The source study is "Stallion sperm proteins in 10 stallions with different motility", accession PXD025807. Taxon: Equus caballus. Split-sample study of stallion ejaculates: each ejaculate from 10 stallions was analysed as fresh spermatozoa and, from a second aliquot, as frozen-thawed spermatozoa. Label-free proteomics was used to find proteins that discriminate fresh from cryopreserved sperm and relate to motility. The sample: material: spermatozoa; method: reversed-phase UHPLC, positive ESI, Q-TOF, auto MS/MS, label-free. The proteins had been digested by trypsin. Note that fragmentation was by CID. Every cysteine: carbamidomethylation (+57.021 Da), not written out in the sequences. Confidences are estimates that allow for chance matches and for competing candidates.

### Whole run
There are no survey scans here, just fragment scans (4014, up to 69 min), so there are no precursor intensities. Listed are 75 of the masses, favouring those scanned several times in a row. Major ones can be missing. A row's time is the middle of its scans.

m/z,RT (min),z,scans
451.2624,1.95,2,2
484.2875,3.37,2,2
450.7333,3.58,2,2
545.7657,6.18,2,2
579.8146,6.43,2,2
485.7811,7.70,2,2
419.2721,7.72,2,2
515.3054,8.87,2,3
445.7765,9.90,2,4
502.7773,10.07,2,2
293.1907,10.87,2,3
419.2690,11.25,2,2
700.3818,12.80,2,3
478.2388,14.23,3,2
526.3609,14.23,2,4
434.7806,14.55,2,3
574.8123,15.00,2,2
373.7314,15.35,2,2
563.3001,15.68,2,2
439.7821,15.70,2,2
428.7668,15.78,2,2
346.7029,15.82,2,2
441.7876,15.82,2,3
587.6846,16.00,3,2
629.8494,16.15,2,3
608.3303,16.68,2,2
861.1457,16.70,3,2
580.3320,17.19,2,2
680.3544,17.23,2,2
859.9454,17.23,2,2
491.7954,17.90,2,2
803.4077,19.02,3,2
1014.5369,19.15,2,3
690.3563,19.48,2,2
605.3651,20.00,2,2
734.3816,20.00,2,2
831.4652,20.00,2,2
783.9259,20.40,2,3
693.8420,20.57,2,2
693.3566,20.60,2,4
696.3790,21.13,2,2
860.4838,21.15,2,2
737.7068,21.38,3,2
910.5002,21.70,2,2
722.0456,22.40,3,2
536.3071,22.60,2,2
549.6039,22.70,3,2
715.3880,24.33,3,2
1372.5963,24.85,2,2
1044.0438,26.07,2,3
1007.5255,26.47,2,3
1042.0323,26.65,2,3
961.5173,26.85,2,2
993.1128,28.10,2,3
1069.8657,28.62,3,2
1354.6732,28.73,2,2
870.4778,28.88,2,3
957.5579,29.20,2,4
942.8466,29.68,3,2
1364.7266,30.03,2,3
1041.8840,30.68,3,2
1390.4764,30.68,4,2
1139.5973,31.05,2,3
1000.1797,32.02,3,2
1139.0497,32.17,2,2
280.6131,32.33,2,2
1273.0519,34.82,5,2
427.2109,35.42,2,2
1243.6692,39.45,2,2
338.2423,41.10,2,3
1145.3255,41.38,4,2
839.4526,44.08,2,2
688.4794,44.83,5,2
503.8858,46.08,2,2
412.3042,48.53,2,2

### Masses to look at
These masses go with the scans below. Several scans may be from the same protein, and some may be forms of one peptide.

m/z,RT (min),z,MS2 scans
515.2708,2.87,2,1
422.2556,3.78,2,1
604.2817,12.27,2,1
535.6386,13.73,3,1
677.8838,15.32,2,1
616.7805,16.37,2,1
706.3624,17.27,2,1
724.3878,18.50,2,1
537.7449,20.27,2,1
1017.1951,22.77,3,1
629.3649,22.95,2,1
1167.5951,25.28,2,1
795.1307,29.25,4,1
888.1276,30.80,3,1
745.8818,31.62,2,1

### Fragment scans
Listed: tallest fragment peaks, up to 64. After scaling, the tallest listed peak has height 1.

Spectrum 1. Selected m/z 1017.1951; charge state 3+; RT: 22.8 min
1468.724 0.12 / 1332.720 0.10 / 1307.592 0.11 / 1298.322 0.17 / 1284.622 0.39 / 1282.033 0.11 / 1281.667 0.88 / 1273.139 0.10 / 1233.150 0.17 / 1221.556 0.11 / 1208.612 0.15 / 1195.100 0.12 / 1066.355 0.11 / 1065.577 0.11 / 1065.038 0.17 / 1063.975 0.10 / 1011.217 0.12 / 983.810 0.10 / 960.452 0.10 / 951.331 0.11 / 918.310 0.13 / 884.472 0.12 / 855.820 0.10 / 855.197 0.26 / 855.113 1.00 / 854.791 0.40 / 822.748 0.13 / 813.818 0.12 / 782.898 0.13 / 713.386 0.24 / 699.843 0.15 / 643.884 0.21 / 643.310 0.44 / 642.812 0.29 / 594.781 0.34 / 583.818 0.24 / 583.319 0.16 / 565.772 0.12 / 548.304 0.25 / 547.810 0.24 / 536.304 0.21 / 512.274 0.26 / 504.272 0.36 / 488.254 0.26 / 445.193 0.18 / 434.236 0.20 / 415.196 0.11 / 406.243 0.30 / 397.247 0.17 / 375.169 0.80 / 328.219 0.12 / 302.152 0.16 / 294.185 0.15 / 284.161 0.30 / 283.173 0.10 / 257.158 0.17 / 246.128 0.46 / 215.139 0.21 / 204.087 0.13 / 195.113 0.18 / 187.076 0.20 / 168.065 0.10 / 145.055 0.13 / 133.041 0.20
Match: TLCLPPPAAPPPAGVAAAIPNTSSHASLDGAK, very likely
Peak identities:
1468.724 0.12 (y15) / 1332.720 0.10 (unknown) / 1307.592 0.11 (unknown) / 1298.322 0.17 (unknown) / 1284.622 0.39 (y13) / 1282.033 0.11 (unknown) / 1281.667 0.88 (y28++) / 1273.139 0.10 (y28-NH3++) / 1233.150 0.17 (y27++) / 1221.556 0.11 (unknown) / 1208.612 0.15 (unknown) / 1195.100 0.12 (b25++) / 1066.355 0.11 (unknown) / 1065.577 0.11 (unknown) / 1065.038 0.17 (y23++) / 1063.975 0.10 (unknown) / 1011.217 0.12 (unknown) / 983.810 0.10 (unknown) / 960.452 0.10 (unknown) / 951.331 0.11 (unknown) / 918.310 0.13 (unknown) / 884.472 0.12 (unknown) / 855.820 0.10 (unknown) / 855.197 0.26 (unknown) / 855.113 1.00 (unknown) / 854.791 0.40 (unknown) / 822.748 0.13 (unknown) / 813.818 0.12 (unknown) / 782.898 0.13 (unknown) / 713.386 0.24 (unknown) / 699.843 0.15 (unknown) / 643.884 0.21 (unknown) / 643.310 0.44 (y13++ isotope) / 642.812 0.29 (y13++) / 594.781 0.34 (unknown) / 583.818 0.24 (unknown) / 583.319 0.16 (unknown) / 565.772 0.12 (unknown) / 548.304 0.25 (unknown) / 547.810 0.24 (unknown) / 536.304 0.21 (unknown) / 512.274 0.26 (unknown) / 504.272 0.36 (unknown) / 488.254 0.26 (b4) / 445.193 0.18 (unknown) / 434.236 0.20 (internal PPPAA) / 415.196 0.11 (unknown) / 406.243 0.30 (unknown) / 397.247 0.17 (unknown) / 375.169 0.80 (b3) / 328.219 0.12 (unknown) / 302.152 0.16 (unknown) / 294.185 0.15 (unknown) / 284.161 0.30 (unknown) / 283.173 0.10 (unknown) / 257.158 0.17 (y3-H2O) / 246.128 0.46 (unknown) / 215.139 0.21 (b2) / 204.087 0.13 (unknown) / 195.113 0.18 (unknown) / 187.076 0.20 (unknown) / 168.065 0.10 (unknown) / 145.055 0.13 (unknown) / 133.041 0.20 (imm. C(cam))

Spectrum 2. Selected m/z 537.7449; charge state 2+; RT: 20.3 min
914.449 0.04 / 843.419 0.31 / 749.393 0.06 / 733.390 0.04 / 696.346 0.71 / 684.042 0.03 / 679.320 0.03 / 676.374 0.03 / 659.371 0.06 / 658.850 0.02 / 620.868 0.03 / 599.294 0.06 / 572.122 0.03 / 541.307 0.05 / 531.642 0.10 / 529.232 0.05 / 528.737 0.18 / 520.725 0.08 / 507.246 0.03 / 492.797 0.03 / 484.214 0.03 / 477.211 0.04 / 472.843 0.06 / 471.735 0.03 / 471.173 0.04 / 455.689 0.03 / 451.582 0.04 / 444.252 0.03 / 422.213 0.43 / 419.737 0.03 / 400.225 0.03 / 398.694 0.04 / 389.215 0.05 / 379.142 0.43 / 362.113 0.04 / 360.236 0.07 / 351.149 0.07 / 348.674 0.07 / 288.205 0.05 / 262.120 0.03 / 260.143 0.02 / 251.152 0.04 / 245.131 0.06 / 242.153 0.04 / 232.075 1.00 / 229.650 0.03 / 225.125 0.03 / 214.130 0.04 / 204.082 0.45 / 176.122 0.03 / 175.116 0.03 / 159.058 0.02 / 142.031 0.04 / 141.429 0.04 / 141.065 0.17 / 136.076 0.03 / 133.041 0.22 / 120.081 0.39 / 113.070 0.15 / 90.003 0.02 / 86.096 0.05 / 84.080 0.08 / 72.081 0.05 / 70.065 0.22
Match: CAFPFNYR, very likely
Peak identities:
914.449 0.04 (y7) / 843.419 0.31 (y6) / 749.393 0.06 (unknown) / 733.390 0.04 (unknown) / 696.346 0.71 (y5) / 684.042 0.03 (unknown) / 679.320 0.03 (y5-NH3) / 676.374 0.03 (unknown) / 659.371 0.06 (unknown) / 658.850 0.02 (unknown) / 620.868 0.03 (unknown) / 599.294 0.06 (y4) / 572.122 0.03 (unknown) / 541.307 0.05 (unknown) / 531.642 0.10 (unknown) / 529.232 0.05 (precursor-NH3++) / 528.737 0.18 (precursor-H2O++) / 520.725 0.08 (unknown) / 507.246 0.03 (unknown) / 492.797 0.03 (unknown) / 484.214 0.03 (unknown) / 477.211 0.04 (unknown) / 472.843 0.06 (unknown) / 471.735 0.03 (unknown) / 471.173 0.04 (unknown) / 455.689 0.03 (unknown) / 451.582 0.04 (unknown) / 444.252 0.03 (unknown) / 422.213 0.43 (y6++) / 419.737 0.03 (unknown) / 400.225 0.03 (unknown) / 398.694 0.04 (unknown) / 389.215 0.05 (unknown) / 379.142 0.43 (b3) / 362.113 0.04 (unknown) / 360.236 0.07 (unknown) / 351.149 0.07 (a3) / 348.674 0.07 (y5++) / 288.205 0.05 (unknown) / 262.120 0.03 (internal FN) / 260.143 0.02 (unknown) / 251.152 0.04 (unknown) / 245.131 0.06 (unknown) / 242.153 0.04 (unknown) / 232.075 1.00 (b2) / 229.650 0.03 (unknown) / 225.125 0.03 (unknown) / 214.130 0.04 (unknown) / 204.082 0.45 (a2) / 176.122 0.03 (unknown) / 175.116 0.03 (y1) / 159.058 0.02 (unknown) / 142.031 0.04 (unknown) / 141.429 0.04 (unknown) / 141.065 0.17 (unknown) / 136.076 0.03 (imm. Y) / 133.041 0.22 (a1) / 120.081 0.39 (imm. F) / 113.070 0.15 (unknown) / 90.003 0.02 (unknown) / 86.096 0.05 (unknown) / 84.080 0.08 (unknown) / 72.081 0.05 (unknown) / 70.065 0.22 (imm. P)

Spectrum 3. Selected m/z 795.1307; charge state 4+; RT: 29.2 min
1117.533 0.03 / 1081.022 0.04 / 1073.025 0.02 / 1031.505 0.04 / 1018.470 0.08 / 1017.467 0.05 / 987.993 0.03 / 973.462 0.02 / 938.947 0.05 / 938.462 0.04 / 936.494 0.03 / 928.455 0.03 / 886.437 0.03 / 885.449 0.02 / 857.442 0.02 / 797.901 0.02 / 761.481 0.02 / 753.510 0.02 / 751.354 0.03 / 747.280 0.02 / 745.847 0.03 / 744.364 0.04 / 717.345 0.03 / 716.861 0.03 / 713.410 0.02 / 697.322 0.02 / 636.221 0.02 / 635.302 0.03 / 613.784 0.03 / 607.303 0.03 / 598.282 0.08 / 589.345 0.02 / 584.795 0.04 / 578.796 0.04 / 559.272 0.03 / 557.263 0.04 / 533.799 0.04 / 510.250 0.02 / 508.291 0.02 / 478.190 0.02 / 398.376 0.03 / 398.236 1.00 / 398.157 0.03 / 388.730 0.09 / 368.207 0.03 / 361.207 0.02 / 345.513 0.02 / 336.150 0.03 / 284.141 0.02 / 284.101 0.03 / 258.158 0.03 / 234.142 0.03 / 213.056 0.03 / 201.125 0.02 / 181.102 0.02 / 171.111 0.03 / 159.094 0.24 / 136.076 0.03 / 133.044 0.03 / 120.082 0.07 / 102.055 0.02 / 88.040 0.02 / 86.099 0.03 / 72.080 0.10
Match: KLHEGGLSNFEGYSLENWVCLAYFESK, very likely
Peak identities:
1117.533 0.03 (unknown) / 1081.022 0.04 (b19++) / 1073.025 0.02 (unknown) / 1031.505 0.04 (b18++) / 1018.470 0.08 (unknown) / 1017.467 0.05 (y8) / 987.993 0.03 (unknown) / 973.462 0.02 (unknown) / 938.947 0.05 (unknown) / 938.462 0.04 (b17++) / 936.494 0.03 (b9) / 928.455 0.03 (unknown) / 886.437 0.03 (unknown) / 885.449 0.02 (unknown) / 857.442 0.02 (y7) / 797.901 0.02 (unknown) / 761.481 0.02 (unknown) / 753.510 0.02 (unknown) / 751.354 0.03 (b14-H2O++) / 747.280 0.02 (unknown) / 745.847 0.03 (unknown) / 744.364 0.04 (y6) / 717.345 0.03 (unknown) / 716.861 0.03 (b13++) / 713.410 0.02 (unknown) / 697.322 0.02 (unknown) / 636.221 0.02 (unknown) / 635.302 0.03 (unknown) / 613.784 0.03 (unknown) / 607.303 0.03 (unknown) / 598.282 0.08 (b11-NH3++) / 589.345 0.02 (unknown) / 584.795 0.04 (unknown) / 578.796 0.04 (unknown) / 559.272 0.03 (internal WVCL) / 557.263 0.04 (unknown) / 533.799 0.04 (unknown) / 510.250 0.02 (y4) / 508.291 0.02 (b4) / 478.190 0.02 (unknown) / 398.376 0.03 (unknown) / 398.236 1.00 (unknown) / 398.157 0.03 (unknown) / 388.730 0.09 (unknown) / 368.207 0.03 (b7++) / 361.207 0.02 (unknown) / 345.513 0.02 (unknown) / 336.150 0.03 (unknown) / 284.141 0.02 (unknown) / 284.101 0.03 (unknown) / 258.158 0.03 (unknown) / 234.142 0.03 (y2) / 213.056 0.03 (unknown) / 201.125 0.02 (unknown) / 181.102 0.02 (unknown) / 171.111 0.03 (unknown) / 159.094 0.24 (imm. W) / 136.076 0.03 (imm. Y) / 133.044 0.03 (imm. C(cam)) / 120.082 0.07 (imm. F) / 102.055 0.02 (imm. E) / 88.040 0.02 (unknown) / 86.099 0.03 (imm. L/I) / 72.080 0.10 (imm. V)

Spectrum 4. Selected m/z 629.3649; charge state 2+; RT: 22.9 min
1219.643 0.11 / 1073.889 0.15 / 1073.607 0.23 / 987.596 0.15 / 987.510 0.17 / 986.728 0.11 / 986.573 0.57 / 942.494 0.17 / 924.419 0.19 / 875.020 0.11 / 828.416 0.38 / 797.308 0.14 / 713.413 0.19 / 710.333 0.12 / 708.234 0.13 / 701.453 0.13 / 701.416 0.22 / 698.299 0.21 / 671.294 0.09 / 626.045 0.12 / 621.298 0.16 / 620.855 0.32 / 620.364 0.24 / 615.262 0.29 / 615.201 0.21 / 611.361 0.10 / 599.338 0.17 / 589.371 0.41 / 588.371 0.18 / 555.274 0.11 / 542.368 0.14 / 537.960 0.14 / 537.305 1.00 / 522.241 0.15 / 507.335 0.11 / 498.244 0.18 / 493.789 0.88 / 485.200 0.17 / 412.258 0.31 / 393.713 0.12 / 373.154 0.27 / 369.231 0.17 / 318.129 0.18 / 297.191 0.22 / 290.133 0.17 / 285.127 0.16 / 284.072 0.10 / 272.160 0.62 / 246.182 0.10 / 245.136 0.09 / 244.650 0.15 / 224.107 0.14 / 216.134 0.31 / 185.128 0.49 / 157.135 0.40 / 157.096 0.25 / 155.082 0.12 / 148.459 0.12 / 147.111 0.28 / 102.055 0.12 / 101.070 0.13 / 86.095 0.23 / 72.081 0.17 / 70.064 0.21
Match: ALSPGMLGTALVK, near certain
Peak identities:
1219.643 0.11 (unknown) / 1073.889 0.15 (unknown) / 1073.607 0.23 (y11) / 987.596 0.15 (unknown) / 987.510 0.17 (unknown) / 986.728 0.11 (unknown) / 986.573 0.57 (y10) / 942.494 0.17 (unknown) / 924.419 0.19 (unknown) / 875.020 0.11 (unknown) / 828.416 0.38 (b9) / 797.308 0.14 (unknown) / 713.413 0.19 (unknown) / 710.333 0.12 (unknown) / 708.234 0.13 (unknown) / 701.453 0.13 (y7) / 701.416 0.22 (unknown) / 698.299 0.21 (unknown) / 671.294 0.09 (unknown) / 626.045 0.12 (unknown) / 621.298 0.16 (unknown) / 620.855 0.32 (precursor-NH3++) / 620.364 0.24 (precursor-H2O++) / 615.262 0.29 (unknown) / 615.201 0.21 (unknown) / 611.361 0.10 (unknown) / 599.338 0.17 (unknown) / 589.371 0.41 (unknown) / 588.371 0.18 (y6) / 555.274 0.11 (unknown) / 542.368 0.14 (unknown) / 537.960 0.14 (unknown) / 537.305 1.00 (y11++) / 522.241 0.15 (unknown) / 507.335 0.11 (unknown) / 498.244 0.18 (unknown) / 493.789 0.88 (y10++) / 485.200 0.17 (unknown) / 412.258 0.31 (unknown) / 393.713 0.12 (unknown) / 373.154 0.27 (internal SPGM) / 369.231 0.17 (unknown) / 318.129 0.18 (unknown) / 297.191 0.22 (unknown) / 290.133 0.17 (unknown) / 285.127 0.16 (unknown) / 284.072 0.10 (unknown) / 272.160 0.62 (b3) / 246.182 0.10 (y2) / 245.136 0.09 (unknown) / 244.650 0.15 (unknown) / 224.107 0.14 (unknown) / 216.134 0.31 (unknown) / 185.128 0.49 (b2) / 157.135 0.40 (a2) / 157.096 0.25 (unknown) / 155.082 0.12 (internal PG) / 148.459 0.12 (unknown) / 147.111 0.28 (y1) / 102.055 0.12 (unknown) / 101.070 0.13 (unknown) / 86.095 0.23 (imm. L/I) / 72.081 0.17 (imm. V) / 70.064 0.21 (imm. P)

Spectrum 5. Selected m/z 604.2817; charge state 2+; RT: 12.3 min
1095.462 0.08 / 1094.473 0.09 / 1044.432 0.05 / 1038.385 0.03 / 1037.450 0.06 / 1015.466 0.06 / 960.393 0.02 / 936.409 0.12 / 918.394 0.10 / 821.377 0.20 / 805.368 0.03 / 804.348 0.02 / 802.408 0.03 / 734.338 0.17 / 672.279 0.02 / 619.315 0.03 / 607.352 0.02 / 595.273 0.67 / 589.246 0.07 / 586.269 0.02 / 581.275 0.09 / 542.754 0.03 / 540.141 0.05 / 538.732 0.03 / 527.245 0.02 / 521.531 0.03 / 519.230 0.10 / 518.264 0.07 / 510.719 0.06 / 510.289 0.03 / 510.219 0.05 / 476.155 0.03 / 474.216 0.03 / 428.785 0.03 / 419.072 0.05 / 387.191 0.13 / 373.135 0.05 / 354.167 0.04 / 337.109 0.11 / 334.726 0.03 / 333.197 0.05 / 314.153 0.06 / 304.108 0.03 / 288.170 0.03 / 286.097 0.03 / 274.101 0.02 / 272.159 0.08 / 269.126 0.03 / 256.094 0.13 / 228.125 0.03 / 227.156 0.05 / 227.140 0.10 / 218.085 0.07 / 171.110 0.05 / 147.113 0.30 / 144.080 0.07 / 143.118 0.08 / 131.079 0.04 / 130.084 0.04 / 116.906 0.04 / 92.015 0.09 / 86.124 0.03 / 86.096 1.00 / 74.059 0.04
Match: LGTDSDTGQWK, near certain
Peak identities:
1095.462 0.08 (unknown) / 1094.473 0.09 (y10) / 1044.432 0.05 (b10-NH3) / 1038.385 0.03 (unknown) / 1037.450 0.06 (y9) / 1015.466 0.06 (unknown) / 960.393 0.02 (unknown) / 936.409 0.12 (y8) / 918.394 0.10 (y8-H2O) / 821.377 0.20 (y7) / 805.368 0.03 (unknown) / 804.348 0.02 (y7-NH3) / 802.408 0.03 (unknown) / 734.338 0.17 (y6) / 672.279 0.02 (b7-H2O) / 619.315 0.03 (y5) / 607.352 0.02 (unknown) / 595.273 0.67 (precursor-H2O++) / 589.246 0.07 (b6) / 586.269 0.02 (unknown) / 581.275 0.09 (unknown) / 542.754 0.03 (unknown) / 540.141 0.05 (unknown) / 538.732 0.03 (y10-H2O++) / 527.245 0.02 (unknown) / 521.531 0.03 (unknown) / 519.230 0.10 (y9++) / 518.264 0.07 (y4) / 510.719 0.06 (y9-NH3++) / 510.289 0.03 (unknown) / 510.219 0.05 (y9-H2O++) / 476.155 0.03 (unknown) / 474.216 0.03 (b5) / 428.785 0.03 (unknown) / 419.072 0.05 (unknown) / 387.191 0.13 (b4) / 373.135 0.05 (unknown) / 354.167 0.04 (unknown) / 337.109 0.11 (unknown) / 334.726 0.03 (unknown) / 333.197 0.05 (y2) / 314.153 0.06 (unknown) / 304.108 0.03 (unknown) / 288.170 0.03 (unknown) / 286.097 0.03 (unknown) / 274.101 0.02 (internal GTD) / 272.159 0.08 (b3) / 269.126 0.03 (unknown) / 256.094 0.13 (internal GTD-H2O) / 228.125 0.03 (unknown) / 227.156 0.05 (unknown) / 227.140 0.10 (unknown) / 218.085 0.07 (unknown) / 171.110 0.05 (b2) / 147.113 0.30 (y1) / 144.080 0.07 (unknown) / 143.118 0.08 (a2) / 131.079 0.04 (unknown) / 130.084 0.04 (unknown) / 116.906 0.04 (unknown) / 92.015 0.09 (unknown) / 86.124 0.03 (unknown) / 86.096 1.00 (imm. L/I) / 74.059 0.04 (imm. T)

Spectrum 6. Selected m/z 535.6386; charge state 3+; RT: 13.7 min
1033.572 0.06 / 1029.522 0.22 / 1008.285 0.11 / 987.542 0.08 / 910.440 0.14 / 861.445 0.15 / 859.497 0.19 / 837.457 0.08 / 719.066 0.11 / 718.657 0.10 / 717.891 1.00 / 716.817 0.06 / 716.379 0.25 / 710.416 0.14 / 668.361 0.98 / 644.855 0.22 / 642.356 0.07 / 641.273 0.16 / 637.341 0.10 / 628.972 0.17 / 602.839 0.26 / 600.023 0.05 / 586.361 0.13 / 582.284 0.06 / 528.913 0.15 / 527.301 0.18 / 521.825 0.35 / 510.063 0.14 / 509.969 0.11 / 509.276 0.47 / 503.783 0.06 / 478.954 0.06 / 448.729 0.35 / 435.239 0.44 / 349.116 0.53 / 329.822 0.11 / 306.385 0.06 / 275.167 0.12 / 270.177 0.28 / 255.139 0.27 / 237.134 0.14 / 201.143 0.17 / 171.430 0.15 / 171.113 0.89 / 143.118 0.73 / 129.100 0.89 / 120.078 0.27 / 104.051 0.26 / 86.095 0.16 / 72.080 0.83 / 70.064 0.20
Match: GLVMAKPGTIQPHQK, very likely
Peak identities:
1033.572 0.06 (unknown) / 1029.522 0.22 (unknown) / 1008.285 0.11 (unknown) / 987.542 0.08 (y9-H2O) / 910.440 0.14 (unknown) / 861.445 0.15 (unknown) / 859.497 0.19 (unknown) / 837.457 0.08 (b9-H2O) / 719.066 0.11 (unknown) / 718.657 0.10 (unknown) / 717.891 1.00 (y13++) / 716.817 0.06 (unknown) / 716.379 0.25 (unknown) / 710.416 0.14 (unknown) / 668.361 0.98 (y12++) / 644.855 0.22 (unknown) / 642.356 0.07 (unknown) / 641.273 0.16 (unknown) / 637.341 0.10 (y5) / 628.972 0.17 (unknown) / 602.839 0.26 (y11++) / 600.023 0.05 (unknown) / 586.361 0.13 (unknown) / 582.284 0.06 (unknown) / 528.913 0.15 (unknown) / 527.301 0.18 (unknown) / 521.825 0.35 (unknown) / 510.063 0.14 (unknown) / 509.969 0.11 (unknown) / 509.276 0.47 (y4) / 503.783 0.06 (unknown) / 478.954 0.06 (unknown) / 448.729 0.35 (unknown) / 435.239 0.44 (unknown) / 349.116 0.53 (unknown) / 329.822 0.11 (unknown) / 306.385 0.06 (unknown) / 275.167 0.12 (y2) / 270.177 0.28 (b3) / 255.139 0.27 (y4++) / 237.134 0.14 (unknown) / 201.143 0.17 (unknown) / 171.430 0.15 (unknown) / 171.113 0.89 (b2) / 143.118 0.73 (a2) / 129.100 0.89 (y1-H2O) / 120.078 0.27 (unknown) / 104.051 0.26 (imm. M) / 86.095 0.16 (imm. L/I) / 72.080 0.83 (imm. V) / 70.064 0.20 (imm. P)

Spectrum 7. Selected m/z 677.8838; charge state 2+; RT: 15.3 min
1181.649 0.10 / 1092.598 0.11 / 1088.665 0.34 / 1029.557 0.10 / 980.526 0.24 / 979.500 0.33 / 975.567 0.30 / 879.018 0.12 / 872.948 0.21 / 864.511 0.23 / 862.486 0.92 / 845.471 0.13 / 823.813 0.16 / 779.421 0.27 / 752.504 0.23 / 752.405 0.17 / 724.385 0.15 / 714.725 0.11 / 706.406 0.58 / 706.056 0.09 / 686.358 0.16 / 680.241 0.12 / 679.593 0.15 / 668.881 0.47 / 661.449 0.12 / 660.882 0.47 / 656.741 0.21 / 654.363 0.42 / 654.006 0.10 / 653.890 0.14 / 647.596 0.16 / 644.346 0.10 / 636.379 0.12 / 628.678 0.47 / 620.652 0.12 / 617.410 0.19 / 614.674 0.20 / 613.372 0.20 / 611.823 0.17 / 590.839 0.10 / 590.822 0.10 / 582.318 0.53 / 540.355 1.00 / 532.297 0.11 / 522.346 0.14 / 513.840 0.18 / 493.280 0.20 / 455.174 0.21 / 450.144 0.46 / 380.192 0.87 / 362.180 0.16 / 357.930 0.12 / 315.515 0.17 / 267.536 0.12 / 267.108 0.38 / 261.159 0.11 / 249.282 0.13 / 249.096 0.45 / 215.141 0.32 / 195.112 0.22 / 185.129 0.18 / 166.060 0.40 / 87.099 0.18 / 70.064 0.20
Match: EHIIGVFGAQKR, near certain
Peak identities:
1181.649 0.10 (unknown) / 1092.598 0.11 (unknown) / 1088.665 0.34 (y10) / 1029.557 0.10 (unknown) / 980.526 0.24 (unknown) / 979.500 0.33 (unknown) / 975.567 0.30 (y9) / 879.018 0.12 (unknown) / 872.948 0.21 (unknown) / 864.511 0.23 (unknown) / 862.486 0.92 (y8) / 845.471 0.13 (y8-NH3) / 823.813 0.16 (unknown) / 779.421 0.27 (unknown) / 752.504 0.23 (unknown) / 752.405 0.17 (unknown) / 724.385 0.15 (unknown) / 714.725 0.11 (unknown) / 706.406 0.58 (y6) / 706.056 0.09 (unknown) / 686.358 0.16 (unknown) / 680.241 0.12 (unknown) / 679.593 0.15 (unknown) / 668.881 0.47 (precursor-H2O++) / 661.449 0.12 (unknown) / 660.882 0.47 (unknown) / 656.741 0.21 (unknown) / 654.363 0.42 (unknown) / 654.006 0.10 (unknown) / 653.890 0.14 (unknown) / 647.596 0.16 (unknown) / 644.346 0.10 (unknown) / 636.379 0.12 (unknown) / 628.678 0.47 (unknown) / 620.652 0.12 (unknown) / 617.410 0.19 (unknown) / 614.674 0.20 (unknown) / 613.372 0.20 (y11++) / 611.823 0.17 (unknown) / 590.839 0.10 (unknown) / 590.822 0.10 (b11++) / 582.318 0.53 (b11-NH3++) / 540.355 1.00 (unknown) / 532.297 0.11 (b5-H2O) / 522.346 0.14 (unknown) / 513.840 0.18 (unknown) / 493.280 0.20 (b4) / 455.174 0.21 (unknown) / 450.144 0.46 (unknown) / 380.192 0.87 (b3) / 362.180 0.16 (b3-H2O) / 357.930 0.12 (unknown) / 315.515 0.17 (unknown) / 267.536 0.12 (unknown) / 267.108 0.38 (b2) / 261.159 0.11 (unknown) / 249.282 0.13 (unknown) / 249.096 0.45 (b2-H2O) / 215.141 0.32 (unknown) / 195.112 0.22 (unknown) / 185.129 0.18 (unknown) / 166.060 0.40 (unknown) / 87.099 0.18 (unknown) / 70.064 0.20 (unknown)

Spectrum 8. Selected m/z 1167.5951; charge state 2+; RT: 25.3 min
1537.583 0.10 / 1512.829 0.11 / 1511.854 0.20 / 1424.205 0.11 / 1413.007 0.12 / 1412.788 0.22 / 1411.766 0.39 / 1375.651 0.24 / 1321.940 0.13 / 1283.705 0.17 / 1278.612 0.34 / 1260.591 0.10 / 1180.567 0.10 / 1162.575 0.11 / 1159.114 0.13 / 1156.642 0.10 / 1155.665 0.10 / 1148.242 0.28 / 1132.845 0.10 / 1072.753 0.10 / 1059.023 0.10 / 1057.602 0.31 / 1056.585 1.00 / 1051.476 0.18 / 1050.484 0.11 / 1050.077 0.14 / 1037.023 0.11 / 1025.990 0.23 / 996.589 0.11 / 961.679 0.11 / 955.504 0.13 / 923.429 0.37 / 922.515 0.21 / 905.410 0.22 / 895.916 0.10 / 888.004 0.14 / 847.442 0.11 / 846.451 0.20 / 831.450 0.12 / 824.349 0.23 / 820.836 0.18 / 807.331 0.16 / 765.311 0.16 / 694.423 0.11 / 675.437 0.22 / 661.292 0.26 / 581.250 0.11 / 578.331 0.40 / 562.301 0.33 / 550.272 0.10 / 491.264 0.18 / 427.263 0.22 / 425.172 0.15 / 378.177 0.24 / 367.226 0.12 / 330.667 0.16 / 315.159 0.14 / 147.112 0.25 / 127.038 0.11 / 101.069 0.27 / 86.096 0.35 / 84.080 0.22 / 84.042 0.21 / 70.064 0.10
Match: NFYGGN(deam)GIVGAQVPLGAGVALACK, very likely
Peak identities:
1537.583 0.10 (unknown) / 1512.829 0.11 (unknown) / 1511.854 0.20 (unknown) / 1424.205 0.11 (unknown) / 1413.007 0.12 (unknown) / 1412.788 0.22 (unknown) / 1411.766 0.39 (y15) / 1375.651 0.24 (b14) / 1321.940 0.13 (unknown) / 1283.705 0.17 (y13) / 1278.612 0.34 (b13) / 1260.591 0.10 (b13-H2O) / 1180.567 0.10 (unknown) / 1162.575 0.11 (unknown) / 1159.114 0.13 (unknown) / 1156.642 0.10 (unknown) / 1155.665 0.10 (y12) / 1148.242 0.28 (unknown) / 1132.845 0.10 (unknown) / 1072.753 0.10 (unknown) / 1059.023 0.10 (unknown) / 1057.602 0.31 (unknown) / 1056.585 1.00 (y11) / 1051.476 0.18 (b11) / 1050.484 0.11 (unknown) / 1050.077 0.14 (unknown) / 1037.023 0.11 (y22++) / 1025.990 0.23 (unknown) / 996.589 0.11 (unknown) / 961.679 0.11 (unknown) / 955.504 0.13 (y21++) / 923.429 0.37 (b9) / 922.515 0.21 (unknown) / 905.410 0.22 (b9-H2O) / 895.916 0.10 (unknown) / 888.004 0.14 (unknown) / 847.442 0.11 (unknown) / 846.451 0.20 (y9) / 831.450 0.12 (unknown) / 824.349 0.23 (b8) / 820.836 0.18 (unknown) / 807.331 0.16 (b8-NH3) / 765.311 0.16 (unknown) / 694.423 0.11 (unknown) / 675.437 0.22 (unknown) / 661.292 0.26 (unknown) / 581.250 0.11 (unknown) / 578.331 0.40 (y12++) / 562.301 0.33 (y5) / 550.272 0.10 (unknown) / 491.264 0.18 (y4) / 427.263 0.22 (unknown) / 425.172 0.15 (unknown) / 378.177 0.24 (y3) / 367.226 0.12 (unknown) / 330.667 0.16 (unknown) / 315.159 0.14 (unknown) / 147.112 0.25 (y1) / 127.038 0.11 (unknown) / 101.069 0.27 (imm. Q) / 86.096 0.35 (imm. L/I) / 84.080 0.22 (imm. K-NH3) / 84.042 0.21 (unknown) / 70.064 0.10 (imm. P)

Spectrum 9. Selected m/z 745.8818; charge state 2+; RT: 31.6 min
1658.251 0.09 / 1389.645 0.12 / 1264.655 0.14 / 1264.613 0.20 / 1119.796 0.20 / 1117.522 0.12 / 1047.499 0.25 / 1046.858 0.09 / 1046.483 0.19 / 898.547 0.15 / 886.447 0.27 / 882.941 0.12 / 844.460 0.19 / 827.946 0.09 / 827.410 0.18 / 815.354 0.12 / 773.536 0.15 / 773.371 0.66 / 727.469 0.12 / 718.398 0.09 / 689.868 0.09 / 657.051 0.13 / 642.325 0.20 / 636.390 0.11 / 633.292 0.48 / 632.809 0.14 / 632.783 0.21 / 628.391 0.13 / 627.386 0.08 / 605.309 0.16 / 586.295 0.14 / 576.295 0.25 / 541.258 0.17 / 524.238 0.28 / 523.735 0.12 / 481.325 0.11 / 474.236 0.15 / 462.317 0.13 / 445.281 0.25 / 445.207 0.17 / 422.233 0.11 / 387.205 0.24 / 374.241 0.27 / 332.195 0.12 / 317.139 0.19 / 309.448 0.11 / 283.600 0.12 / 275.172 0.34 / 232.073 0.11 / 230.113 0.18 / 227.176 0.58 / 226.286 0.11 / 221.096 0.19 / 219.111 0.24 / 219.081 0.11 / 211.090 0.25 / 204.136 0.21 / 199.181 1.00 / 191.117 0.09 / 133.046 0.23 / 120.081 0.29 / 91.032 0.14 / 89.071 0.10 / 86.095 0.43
Match: LIFACIMGYFAGK, near certain
Peak identities:
1658.251 0.09 (unknown) / 1389.645 0.12 (unknown) / 1264.655 0.14 (unknown) / 1264.613 0.20 (unknown) / 1119.796 0.20 (unknown) / 1117.522 0.12 (y10) / 1047.499 0.25 (unknown) / 1046.858 0.09 (unknown) / 1046.483 0.19 (y9) / 898.547 0.15 (unknown) / 886.447 0.27 (y8) / 882.941 0.12 (unknown) / 844.460 0.19 (unknown) / 827.946 0.09 (unknown) / 827.410 0.18 (unknown) / 815.354 0.12 (unknown) / 773.536 0.15 (unknown) / 773.371 0.66 (y7) / 727.469 0.12 (unknown) / 718.398 0.09 (b6) / 689.868 0.09 (unknown) / 657.051 0.13 (unknown) / 642.325 0.20 (y6) / 636.390 0.11 (unknown) / 633.292 0.48 (unknown) / 632.809 0.14 (y11++) / 632.783 0.21 (unknown) / 628.391 0.13 (unknown) / 627.386 0.08 (unknown) / 605.309 0.16 (b5) / 586.295 0.14 (unknown) / 576.295 0.25 (unknown) / 541.258 0.17 (unknown) / 524.238 0.28 (unknown) / 523.735 0.12 (y9++) / 481.325 0.11 (unknown) / 474.236 0.15 (unknown) / 462.317 0.13 (unknown) / 445.281 0.25 (b4) / 445.207 0.17 (unknown) / 422.233 0.11 (y4) / 387.205 0.24 (unknown) / 374.241 0.27 (b3) / 332.195 0.12 (internal IFA) / 317.139 0.19 (unknown) / 309.448 0.11 (unknown) / 283.600 0.12 (unknown) / 275.172 0.34 (y3) / 232.073 0.11 (internal AC) / 230.113 0.18 (unknown) / 227.176 0.58 (b2) / 226.286 0.11 (unknown) / 221.096 0.19 (unknown) / 219.111 0.24 (internal FA) / 219.081 0.11 (unknown) / 211.090 0.25 (unknown) / 204.136 0.21 (y2) / 199.181 1.00 (a2) / 191.117 0.09 (internal FA-CO) / 133.046 0.23 (unknown) / 120.081 0.29 (imm. F) / 91.032 0.14 (unknown) / 89.071 0.10 (unknown) / 86.095 0.43 (imm. L/I)

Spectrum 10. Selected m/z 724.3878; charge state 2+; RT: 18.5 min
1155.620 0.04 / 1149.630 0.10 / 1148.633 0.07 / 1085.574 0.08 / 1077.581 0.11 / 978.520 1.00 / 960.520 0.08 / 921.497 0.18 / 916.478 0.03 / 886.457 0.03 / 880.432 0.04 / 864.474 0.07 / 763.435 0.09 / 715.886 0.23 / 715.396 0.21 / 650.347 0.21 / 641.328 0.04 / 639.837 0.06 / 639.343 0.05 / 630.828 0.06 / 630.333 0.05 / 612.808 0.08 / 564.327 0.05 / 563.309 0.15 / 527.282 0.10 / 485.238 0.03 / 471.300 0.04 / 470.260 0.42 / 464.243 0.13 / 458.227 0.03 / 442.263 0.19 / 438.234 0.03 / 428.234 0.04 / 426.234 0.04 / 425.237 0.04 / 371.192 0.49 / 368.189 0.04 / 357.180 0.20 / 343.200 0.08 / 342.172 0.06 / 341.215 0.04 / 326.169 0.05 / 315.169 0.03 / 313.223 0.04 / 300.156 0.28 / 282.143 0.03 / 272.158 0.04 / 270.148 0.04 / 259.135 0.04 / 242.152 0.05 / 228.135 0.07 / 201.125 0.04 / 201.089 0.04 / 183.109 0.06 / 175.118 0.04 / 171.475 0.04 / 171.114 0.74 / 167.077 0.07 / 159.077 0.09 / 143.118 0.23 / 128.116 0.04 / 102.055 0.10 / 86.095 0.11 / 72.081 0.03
Match: GIEAVGGTLSVTSTR, near certain
Peak identities:
1155.620 0.04 (unknown) / 1149.630 0.10 (y12 isotope) / 1148.633 0.07 (y12) / 1085.574 0.08 (b12) / 1077.581 0.11 (y11) / 978.520 1.00 (y10) / 960.520 0.08 (y10-H2O) / 921.497 0.18 (y9) / 916.478 0.03 (unknown) / 886.457 0.03 (unknown) / 880.432 0.04 (unknown) / 864.474 0.07 (y8) / 763.435 0.09 (y7) / 715.886 0.23 (precursor-NH3++) / 715.396 0.21 (precursor-H2O++) / 650.347 0.21 (y6) / 641.328 0.04 (unknown) / 639.837 0.06 (unknown) / 639.343 0.05 (y13++) / 630.828 0.06 (y13-NH3++) / 630.333 0.05 (y13-H2O++) / 612.808 0.08 (unknown) / 564.327 0.05 (unknown) / 563.309 0.15 (y5) / 527.282 0.10 (b6) / 485.238 0.03 (unknown) / 471.300 0.04 (unknown) / 470.260 0.42 (b5) / 464.243 0.13 (y4) / 458.227 0.03 (unknown) / 442.263 0.19 (a5) / 438.234 0.03 (unknown) / 428.234 0.04 (unknown) / 426.234 0.04 (unknown) / 425.237 0.04 (unknown) / 371.192 0.49 (b4) / 368.189 0.04 (unknown) / 357.180 0.20 (unknown) / 343.200 0.08 (a4) / 342.172 0.06 (unknown) / 341.215 0.04 (unknown) / 326.169 0.05 (unknown) / 315.169 0.03 (unknown) / 313.223 0.04 (unknown) / 300.156 0.28 (b3) / 282.143 0.03 (b3-H2O) / 272.158 0.04 (a3) / 270.148 0.04 (unknown) / 259.135 0.04 (y2-NH3) / 242.152 0.05 (unknown) / 228.135 0.07 (internal AVG) / 201.125 0.04 (internal LS) / 201.089 0.04 (internal EA) / 183.109 0.06 (unknown) / 175.118 0.04 (y1) / 171.475 0.04 (unknown) / 171.114 0.74 (b2) / 167.077 0.07 (unknown) / 159.077 0.09 (internal GT) / 143.118 0.23 (a2) / 128.116 0.04 (unknown) / 102.055 0.10 (imm. E) / 86.095 0.11 (imm. L/I) / 72.081 0.03 (imm. V)

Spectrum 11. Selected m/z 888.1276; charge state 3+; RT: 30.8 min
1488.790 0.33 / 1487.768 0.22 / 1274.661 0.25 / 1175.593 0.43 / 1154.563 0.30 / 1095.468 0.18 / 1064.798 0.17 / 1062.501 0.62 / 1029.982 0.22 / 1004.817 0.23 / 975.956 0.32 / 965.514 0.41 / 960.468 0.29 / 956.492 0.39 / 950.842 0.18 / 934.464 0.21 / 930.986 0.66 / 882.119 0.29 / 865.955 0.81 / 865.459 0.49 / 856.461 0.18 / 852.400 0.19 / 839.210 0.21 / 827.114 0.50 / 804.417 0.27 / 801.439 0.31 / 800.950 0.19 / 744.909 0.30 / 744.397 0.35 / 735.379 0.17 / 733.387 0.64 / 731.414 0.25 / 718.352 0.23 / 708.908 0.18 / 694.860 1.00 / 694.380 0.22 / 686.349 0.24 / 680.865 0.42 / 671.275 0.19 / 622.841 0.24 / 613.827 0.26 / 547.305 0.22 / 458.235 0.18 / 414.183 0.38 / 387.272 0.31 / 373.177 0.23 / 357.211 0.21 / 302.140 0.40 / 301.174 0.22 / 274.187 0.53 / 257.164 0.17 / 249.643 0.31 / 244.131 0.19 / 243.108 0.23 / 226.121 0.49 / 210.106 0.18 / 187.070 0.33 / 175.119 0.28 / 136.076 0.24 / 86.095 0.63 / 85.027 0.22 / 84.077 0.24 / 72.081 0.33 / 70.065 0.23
Match: DKLLELHVNYYVLEEAWCIVR, near certain
Peak identities:
1488.790 0.33 (unknown) / 1487.768 0.22 (b12) / 1274.661 0.25 (y10) / 1175.593 0.43 (y9) / 1154.563 0.30 (unknown) / 1095.468 0.18 (unknown) / 1064.798 0.17 (unknown) / 1062.501 0.62 (y8) / 1029.982 0.22 (unknown) / 1004.817 0.23 (unknown) / 975.956 0.32 (unknown) / 965.514 0.41 (b16++) / 960.468 0.29 (unknown) / 956.492 0.39 (b16-H2O++) / 950.842 0.18 (unknown) / 934.464 0.21 (unknown) / 930.986 0.66 (unknown) / 882.119 0.29 (precursor-H2O+++) / 865.955 0.81 (b14++ isotope) / 865.459 0.49 (b14++) / 856.461 0.18 (b14-H2O++) / 852.400 0.19 (unknown) / 839.210 0.21 (unknown) / 827.114 0.50 (unknown) / 804.417 0.27 (y6) / 801.439 0.31 (unknown) / 800.950 0.19 (b13++) / 744.909 0.30 (unknown) / 744.397 0.35 (b12++) / 735.379 0.17 (b12-H2O++) / 733.387 0.64 (y5) / 731.414 0.25 (unknown) / 718.352 0.23 (unknown) / 708.908 0.18 (unknown) / 694.860 1.00 (b11++) / 694.380 0.22 (unknown) / 686.349 0.24 (b11-NH3++) / 680.865 0.42 (unknown) / 671.275 0.19 (unknown) / 622.841 0.24 (unknown) / 613.827 0.26 (unknown) / 547.305 0.22 (y4) / 458.235 0.18 (y7-H2O++) / 414.183 0.38 (unknown) / 387.272 0.31 (y3) / 373.177 0.23 (unknown) / 357.211 0.21 (b3) / 302.140 0.40 (unknown) / 301.174 0.22 (unknown) / 274.187 0.53 (y2) / 257.164 0.17 (y2-NH3) / 249.643 0.31 (unknown) / 244.131 0.19 (b2) / 243.108 0.23 (unknown) / 226.121 0.49 (b2-H2O) / 210.106 0.18 (unknown) / 187.070 0.33 (unknown) / 175.119 0.28 (y1) / 136.076 0.24 (imm. Y) / 86.095 0.63 (imm. L/I) / 85.027 0.22 (unknown) / 84.077 0.24 (unknown) / 72.081 0.33 (imm. V) / 70.065 0.23 (unknown)

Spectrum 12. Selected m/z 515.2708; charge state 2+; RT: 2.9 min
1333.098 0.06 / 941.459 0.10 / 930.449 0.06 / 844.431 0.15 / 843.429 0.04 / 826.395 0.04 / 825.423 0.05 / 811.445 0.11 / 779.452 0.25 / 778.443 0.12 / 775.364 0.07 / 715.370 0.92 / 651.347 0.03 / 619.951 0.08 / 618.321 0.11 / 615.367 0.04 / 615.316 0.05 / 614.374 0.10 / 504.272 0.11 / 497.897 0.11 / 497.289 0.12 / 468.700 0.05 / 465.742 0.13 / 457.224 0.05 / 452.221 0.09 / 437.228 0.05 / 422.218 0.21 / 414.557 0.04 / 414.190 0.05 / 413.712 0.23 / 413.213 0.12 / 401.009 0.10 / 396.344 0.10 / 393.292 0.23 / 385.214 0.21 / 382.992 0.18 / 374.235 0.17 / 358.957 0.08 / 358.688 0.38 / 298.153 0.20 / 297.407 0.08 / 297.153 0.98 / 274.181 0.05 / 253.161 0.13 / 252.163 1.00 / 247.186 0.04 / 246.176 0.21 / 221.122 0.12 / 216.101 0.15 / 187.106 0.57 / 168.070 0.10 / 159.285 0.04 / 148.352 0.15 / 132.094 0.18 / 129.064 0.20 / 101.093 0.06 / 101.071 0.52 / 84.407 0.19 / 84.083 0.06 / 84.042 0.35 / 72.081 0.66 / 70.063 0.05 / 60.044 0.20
Match: VSQPNTEVR, near certain
Peak identities:
1333.098 0.06 (unknown) / 941.459 0.10 (unknown) / 930.449 0.06 (y8) / 844.431 0.15 (unknown) / 843.429 0.04 (y7) / 826.395 0.04 (y7-NH3) / 825.423 0.05 (y7-H2O) / 811.445 0.11 (unknown) / 779.452 0.25 (unknown) / 778.443 0.12 (unknown) / 775.364 0.07 (unknown) / 715.370 0.92 (y6) / 651.347 0.03 (unknown) / 619.951 0.08 (unknown) / 618.321 0.11 (y5) / 615.367 0.04 (unknown) / 615.316 0.05 (unknown) / 614.374 0.10 (unknown) / 504.272 0.11 (y4) / 497.897 0.11 (unknown) / 497.289 0.12 (unknown) / 468.700 0.05 (unknown) / 465.742 0.13 (y8++) / 457.224 0.05 (y8-NH3++) / 452.221 0.09 (unknown) / 437.228 0.05 (unknown) / 422.218 0.21 (y7++) / 414.557 0.04 (unknown) / 414.190 0.05 (unknown) / 413.712 0.23 (y7-NH3++) / 413.213 0.12 (y7-H2O++) / 401.009 0.10 (unknown) / 396.344 0.10 (unknown) / 393.292 0.23 (unknown) / 385.214 0.21 (y3-H2O) / 382.992 0.18 (unknown) / 374.235 0.17 (unknown) / 358.957 0.08 (unknown) / 358.688 0.38 (unknown) / 298.153 0.20 (unknown) / 297.407 0.08 (unknown) / 297.153 0.98 (b3-H2O) / 274.181 0.05 (unknown) / 253.161 0.13 (unknown) / 252.163 1.00 (unknown) / 247.186 0.04 (unknown) / 246.176 0.21 (unknown) / 221.122 0.12 (unknown) / 216.101 0.15 (unknown) / 187.106 0.57 (b2) / 168.070 0.10 (unknown) / 159.285 0.04 (unknown) / 148.352 0.15 (unknown) / 132.094 0.18 (unknown) / 129.064 0.20 (unknown) / 101.093 0.06 (unknown) / 101.071 0.52 (imm. Q) / 84.407 0.19 (unknown) / 84.083 0.06 (unknown) / 84.042 0.35 (unknown) / 72.081 0.66 (imm. V) / 70.063 0.05 (imm. P) / 60.044 0.20 (imm. S)

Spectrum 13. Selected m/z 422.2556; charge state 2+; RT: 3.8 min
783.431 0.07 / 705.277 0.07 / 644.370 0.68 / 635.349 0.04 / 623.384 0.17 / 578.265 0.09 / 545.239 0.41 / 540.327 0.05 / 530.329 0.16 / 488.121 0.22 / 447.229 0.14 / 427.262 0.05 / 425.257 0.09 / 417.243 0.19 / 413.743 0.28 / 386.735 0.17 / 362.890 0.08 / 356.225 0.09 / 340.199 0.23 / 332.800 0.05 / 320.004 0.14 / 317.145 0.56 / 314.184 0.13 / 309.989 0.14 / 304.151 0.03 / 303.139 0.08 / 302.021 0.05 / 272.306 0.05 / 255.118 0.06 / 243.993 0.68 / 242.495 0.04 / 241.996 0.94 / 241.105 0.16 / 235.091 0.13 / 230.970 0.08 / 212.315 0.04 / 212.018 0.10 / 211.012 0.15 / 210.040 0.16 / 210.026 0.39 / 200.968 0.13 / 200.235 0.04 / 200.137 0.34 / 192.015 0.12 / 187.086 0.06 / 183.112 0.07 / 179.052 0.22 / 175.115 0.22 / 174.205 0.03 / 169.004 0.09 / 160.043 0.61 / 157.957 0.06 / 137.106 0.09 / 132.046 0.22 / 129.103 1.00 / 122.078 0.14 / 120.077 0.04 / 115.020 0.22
Match: AKNLIER, very likely
Peak identities:
783.431 0.07 (unknown) / 705.277 0.07 (unknown) / 644.370 0.68 (y5) / 635.349 0.04 (unknown) / 623.384 0.17 (unknown) / 578.265 0.09 (unknown) / 545.239 0.41 (unknown) / 540.327 0.05 (unknown) / 530.329 0.16 (y4) / 488.121 0.22 (unknown) / 447.229 0.14 (unknown) / 427.262 0.05 (b4) / 425.257 0.09 (unknown) / 417.243 0.19 (y3) / 413.743 0.28 (precursor-NH3++) / 386.735 0.17 (y6++) / 362.890 0.08 (unknown) / 356.225 0.09 (unknown) / 340.199 0.23 (unknown) / 332.800 0.05 (unknown) / 320.004 0.14 (unknown) / 317.145 0.56 (unknown) / 314.184 0.13 (b3) / 309.989 0.14 (unknown) / 304.151 0.03 (unknown) / 303.139 0.08 (unknown) / 302.021 0.05 (unknown) / 272.306 0.05 (unknown) / 255.118 0.06 (unknown) / 243.993 0.68 (unknown) / 242.495 0.04 (unknown) / 241.996 0.94 (unknown) / 241.105 0.16 (unknown) / 235.091 0.13 (unknown) / 230.970 0.08 (unknown) / 212.315 0.04 (unknown) / 212.018 0.10 (unknown) / 211.012 0.15 (unknown) / 210.040 0.16 (unknown) / 210.026 0.39 (unknown) / 200.968 0.13 (unknown) / 200.235 0.04 (unknown) / 200.137 0.34 (b2) / 192.015 0.12 (unknown) / 187.086 0.06 (unknown) / 183.112 0.07 (b2-NH3) / 179.052 0.22 (unknown) / 175.115 0.22 (y1) / 174.205 0.03 (unknown) / 169.004 0.09 (unknown) / 160.043 0.61 (unknown) / 157.957 0.06 (unknown) / 137.106 0.09 (unknown) / 132.046 0.22 (unknown) / 129.103 1.00 (unknown) / 122.078 0.14 (unknown) / 120.077 0.04 (unknown) / 115.020 0.22 (unknown)

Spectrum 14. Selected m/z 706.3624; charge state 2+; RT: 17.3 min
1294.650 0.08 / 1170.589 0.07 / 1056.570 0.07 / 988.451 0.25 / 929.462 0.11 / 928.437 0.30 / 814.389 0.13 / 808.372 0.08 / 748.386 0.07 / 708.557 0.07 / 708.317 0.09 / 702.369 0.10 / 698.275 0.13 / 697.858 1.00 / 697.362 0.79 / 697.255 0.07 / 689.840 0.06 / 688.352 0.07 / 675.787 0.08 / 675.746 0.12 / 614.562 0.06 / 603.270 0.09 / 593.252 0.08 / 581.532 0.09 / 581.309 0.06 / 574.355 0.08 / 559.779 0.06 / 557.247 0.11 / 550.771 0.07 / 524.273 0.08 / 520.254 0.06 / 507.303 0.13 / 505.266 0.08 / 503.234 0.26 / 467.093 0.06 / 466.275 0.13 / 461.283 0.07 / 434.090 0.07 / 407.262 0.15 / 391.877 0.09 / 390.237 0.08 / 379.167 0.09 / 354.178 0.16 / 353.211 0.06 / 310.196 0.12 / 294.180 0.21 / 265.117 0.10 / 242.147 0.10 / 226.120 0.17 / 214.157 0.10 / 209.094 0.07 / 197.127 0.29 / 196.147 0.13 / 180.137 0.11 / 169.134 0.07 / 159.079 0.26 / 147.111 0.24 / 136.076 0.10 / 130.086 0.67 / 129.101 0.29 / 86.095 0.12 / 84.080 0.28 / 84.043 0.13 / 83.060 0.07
Match: QLNKGGEYDIFK, near certain
Peak identities:
1294.650 0.08 (unknown) / 1170.589 0.07 (y10) / 1056.570 0.07 (unknown) / 988.451 0.25 (b9-NH3) / 929.462 0.11 (unknown) / 928.437 0.30 (y8) / 814.389 0.13 (y6) / 808.372 0.08 (unknown) / 748.386 0.07 (unknown) / 708.557 0.07 (unknown) / 708.317 0.09 (unknown) / 702.369 0.10 (unknown) / 698.275 0.13 (unknown) / 697.858 1.00 (precursor-NH3++) / 697.362 0.79 (precursor-H2O++) / 697.255 0.07 (unknown) / 689.840 0.06 (unknown) / 688.352 0.07 (unknown) / 675.787 0.08 (unknown) / 675.746 0.12 (unknown) / 614.562 0.06 (unknown) / 603.270 0.09 (unknown) / 593.252 0.08 (unknown) / 581.532 0.09 (unknown) / 581.309 0.06 (b6-NH3) / 574.355 0.08 (unknown) / 559.779 0.06 (b10++) / 557.247 0.11 (unknown) / 550.771 0.07 (b10-H2O++) / 524.273 0.08 (b5-NH3) / 520.254 0.06 (y9-NH3++) / 507.303 0.13 (unknown) / 505.266 0.08 (y4-NH3) / 503.234 0.26 (b9++) / 467.093 0.06 (unknown) / 466.275 0.13 (b4-H2O) / 461.283 0.07 (unknown) / 434.090 0.07 (unknown) / 407.262 0.15 (y3) / 391.877 0.09 (unknown) / 390.237 0.08 (y3-NH3) / 379.167 0.09 (unknown) / 354.178 0.16 (unknown) / 353.211 0.06 (unknown) / 310.196 0.12 (unknown) / 294.180 0.21 (y2) / 265.117 0.10 (unknown) / 242.147 0.10 (b2) / 226.120 0.17 (unknown) / 214.157 0.10 (a2) / 209.094 0.07 (unknown) / 197.127 0.29 (unknown) / 196.147 0.13 (unknown) / 180.137 0.11 (unknown) / 169.134 0.07 (unknown) / 159.079 0.26 (unknown) / 147.111 0.24 (y1) / 136.076 0.10 (imm. Y) / 130.086 0.67 (y1-NH3) / 129.101 0.29 (y1-H2O) / 86.095 0.12 (imm. L/I) / 84.080 0.28 (imm. K-NH3) / 84.043 0.13 (imm. E-H2O) / 83.060 0.07 (unknown)

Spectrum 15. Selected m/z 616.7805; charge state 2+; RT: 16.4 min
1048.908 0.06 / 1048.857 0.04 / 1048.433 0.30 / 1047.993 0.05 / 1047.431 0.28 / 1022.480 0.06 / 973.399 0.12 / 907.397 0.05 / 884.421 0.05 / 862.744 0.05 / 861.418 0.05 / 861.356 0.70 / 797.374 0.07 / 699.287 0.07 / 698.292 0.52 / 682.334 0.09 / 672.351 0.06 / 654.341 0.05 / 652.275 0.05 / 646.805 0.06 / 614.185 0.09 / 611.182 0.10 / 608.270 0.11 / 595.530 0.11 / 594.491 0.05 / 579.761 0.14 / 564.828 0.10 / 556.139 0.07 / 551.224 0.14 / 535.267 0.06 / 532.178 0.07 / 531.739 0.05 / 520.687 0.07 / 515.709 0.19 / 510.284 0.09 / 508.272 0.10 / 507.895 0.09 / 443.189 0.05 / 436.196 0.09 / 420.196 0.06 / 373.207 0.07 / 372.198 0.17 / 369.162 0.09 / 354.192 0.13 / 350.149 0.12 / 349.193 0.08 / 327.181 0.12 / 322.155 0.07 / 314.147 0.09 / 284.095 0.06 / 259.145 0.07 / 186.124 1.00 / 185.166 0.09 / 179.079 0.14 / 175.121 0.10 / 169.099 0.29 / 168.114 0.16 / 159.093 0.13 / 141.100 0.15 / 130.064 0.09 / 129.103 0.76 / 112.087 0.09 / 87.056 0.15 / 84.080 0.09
Match: GKWYFDCTR, near certain
Peak identities:
1048.908 0.06 (unknown) / 1048.857 0.04 (unknown) / 1048.433 0.30 (y7 isotope) / 1047.993 0.05 (unknown) / 1047.431 0.28 (y7) / 1022.480 0.06 (unknown) / 973.399 0.12 (unknown) / 907.397 0.05 (unknown) / 884.421 0.05 (unknown) / 862.744 0.05 (unknown) / 861.418 0.05 (unknown) / 861.356 0.70 (y6) / 797.374 0.07 (b6) / 699.287 0.07 (unknown) / 698.292 0.52 (y5) / 682.334 0.09 (b5) / 672.351 0.06 (unknown) / 654.341 0.05 (a5) / 652.275 0.05 (unknown) / 646.805 0.06 (unknown) / 614.185 0.09 (unknown) / 611.182 0.10 (unknown) / 608.270 0.11 (precursor-NH3++) / 595.530 0.11 (unknown) / 594.491 0.05 (unknown) / 579.761 0.14 (y8-NH3++) / 564.828 0.10 (unknown) / 556.139 0.07 (unknown) / 551.224 0.14 (y4) / 535.267 0.06 (b4) / 532.178 0.07 (unknown) / 531.739 0.05 (unknown) / 520.687 0.07 (unknown) / 515.709 0.19 (y7-NH3++) / 510.284 0.09 (unknown) / 508.272 0.10 (unknown) / 507.895 0.09 (unknown) / 443.189 0.05 (unknown) / 436.196 0.09 (y3) / 420.196 0.06 (unknown) / 373.207 0.07 (unknown) / 372.198 0.17 (b3) / 369.162 0.09 (unknown) / 354.192 0.13 (b3-H2O) / 350.149 0.12 (internal WY) / 349.193 0.08 (unknown) / 327.181 0.12 (unknown) / 322.155 0.07 (internal WY-CO) / 314.147 0.09 (unknown) / 284.095 0.06 (unknown) / 259.145 0.07 (y2-NH3) / 186.124 1.00 (b2) / 185.166 0.09 (unknown) / 179.079 0.14 (unknown) / 175.121 0.10 (y1) / 169.099 0.29 (b2-NH3) / 168.114 0.16 (b2-H2O) / 159.093 0.13 (imm. W) / 141.100 0.15 (unknown) / 130.064 0.09 (unknown) / 129.103 0.76 (unknown) / 112.087 0.09 (imm. R-NH3) / 87.056 0.15 (unknown) / 84.080 0.09 (imm. K-NH3)

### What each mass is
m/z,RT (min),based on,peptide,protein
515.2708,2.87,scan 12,VSQPNTEVR,GARIN3
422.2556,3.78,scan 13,AKNLIER,ZPBP
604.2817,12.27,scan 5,LGTDSDTGQWK,LDHC
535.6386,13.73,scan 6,GLVMAKPGTIQPHQK,TUFM
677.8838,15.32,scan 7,EHIIGVFGAQKR,Jacalin-type lectin domain-containing protein (A0A3Q2GVZ5)
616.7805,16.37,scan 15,GKWYFDCTR,Fibronectin type-II domain-containing protein (A0A3Q2I719)
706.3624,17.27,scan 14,QLNKGGEYDIFK,GARIN3
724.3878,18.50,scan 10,GIEAVGGTLSVTSTR,"Cytochrome b-c1 complex subunit 2, mitochondrial (K9K4B9)"
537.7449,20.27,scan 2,CAFPFNYR,Fibronectin type-II domain-containing protein (A0A3Q2I719)
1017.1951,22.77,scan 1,TLCLPPPAAPPPAGVAAAIPNTSSHASLDGAK,IQ domain-containing protein N (A0A9L0S995)
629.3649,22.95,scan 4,ALSPGMLGTALVK,IQ domain-containing protein N (A0A9L0S995)
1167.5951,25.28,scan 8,NFYGGN(deam)GIVGAQVPLGAGVALACK,PDHA2
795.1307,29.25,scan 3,KLHEGGLSNFEGYSLENWVCLAYFESK,LYZL4
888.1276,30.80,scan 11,DKLLELHVNYYVLEEAWCIVR,DPY19L2
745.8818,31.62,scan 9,LIFACIMGYFAGK,OCIAD1

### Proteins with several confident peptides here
- Scans 1 and 4: 2 peptides of IQ domain-containing protein N (A0A9L0S995). These scans cover residues 657-688 and 1050-1062 of its 3469 residues.
- Scans 2 and 15: 2 peptides of Fibronectin type-II domain-containing protein (A0A3Q2I719). These scans cover residues 53-69 of its 139 residues.
- Scans 12 and 14: 2 peptides of Golgi associated RAB2B interactor family member 3 (GARIN3, A0A9L0SY79). These scans cover residues 85-96 and 454-462 of its 641 residues.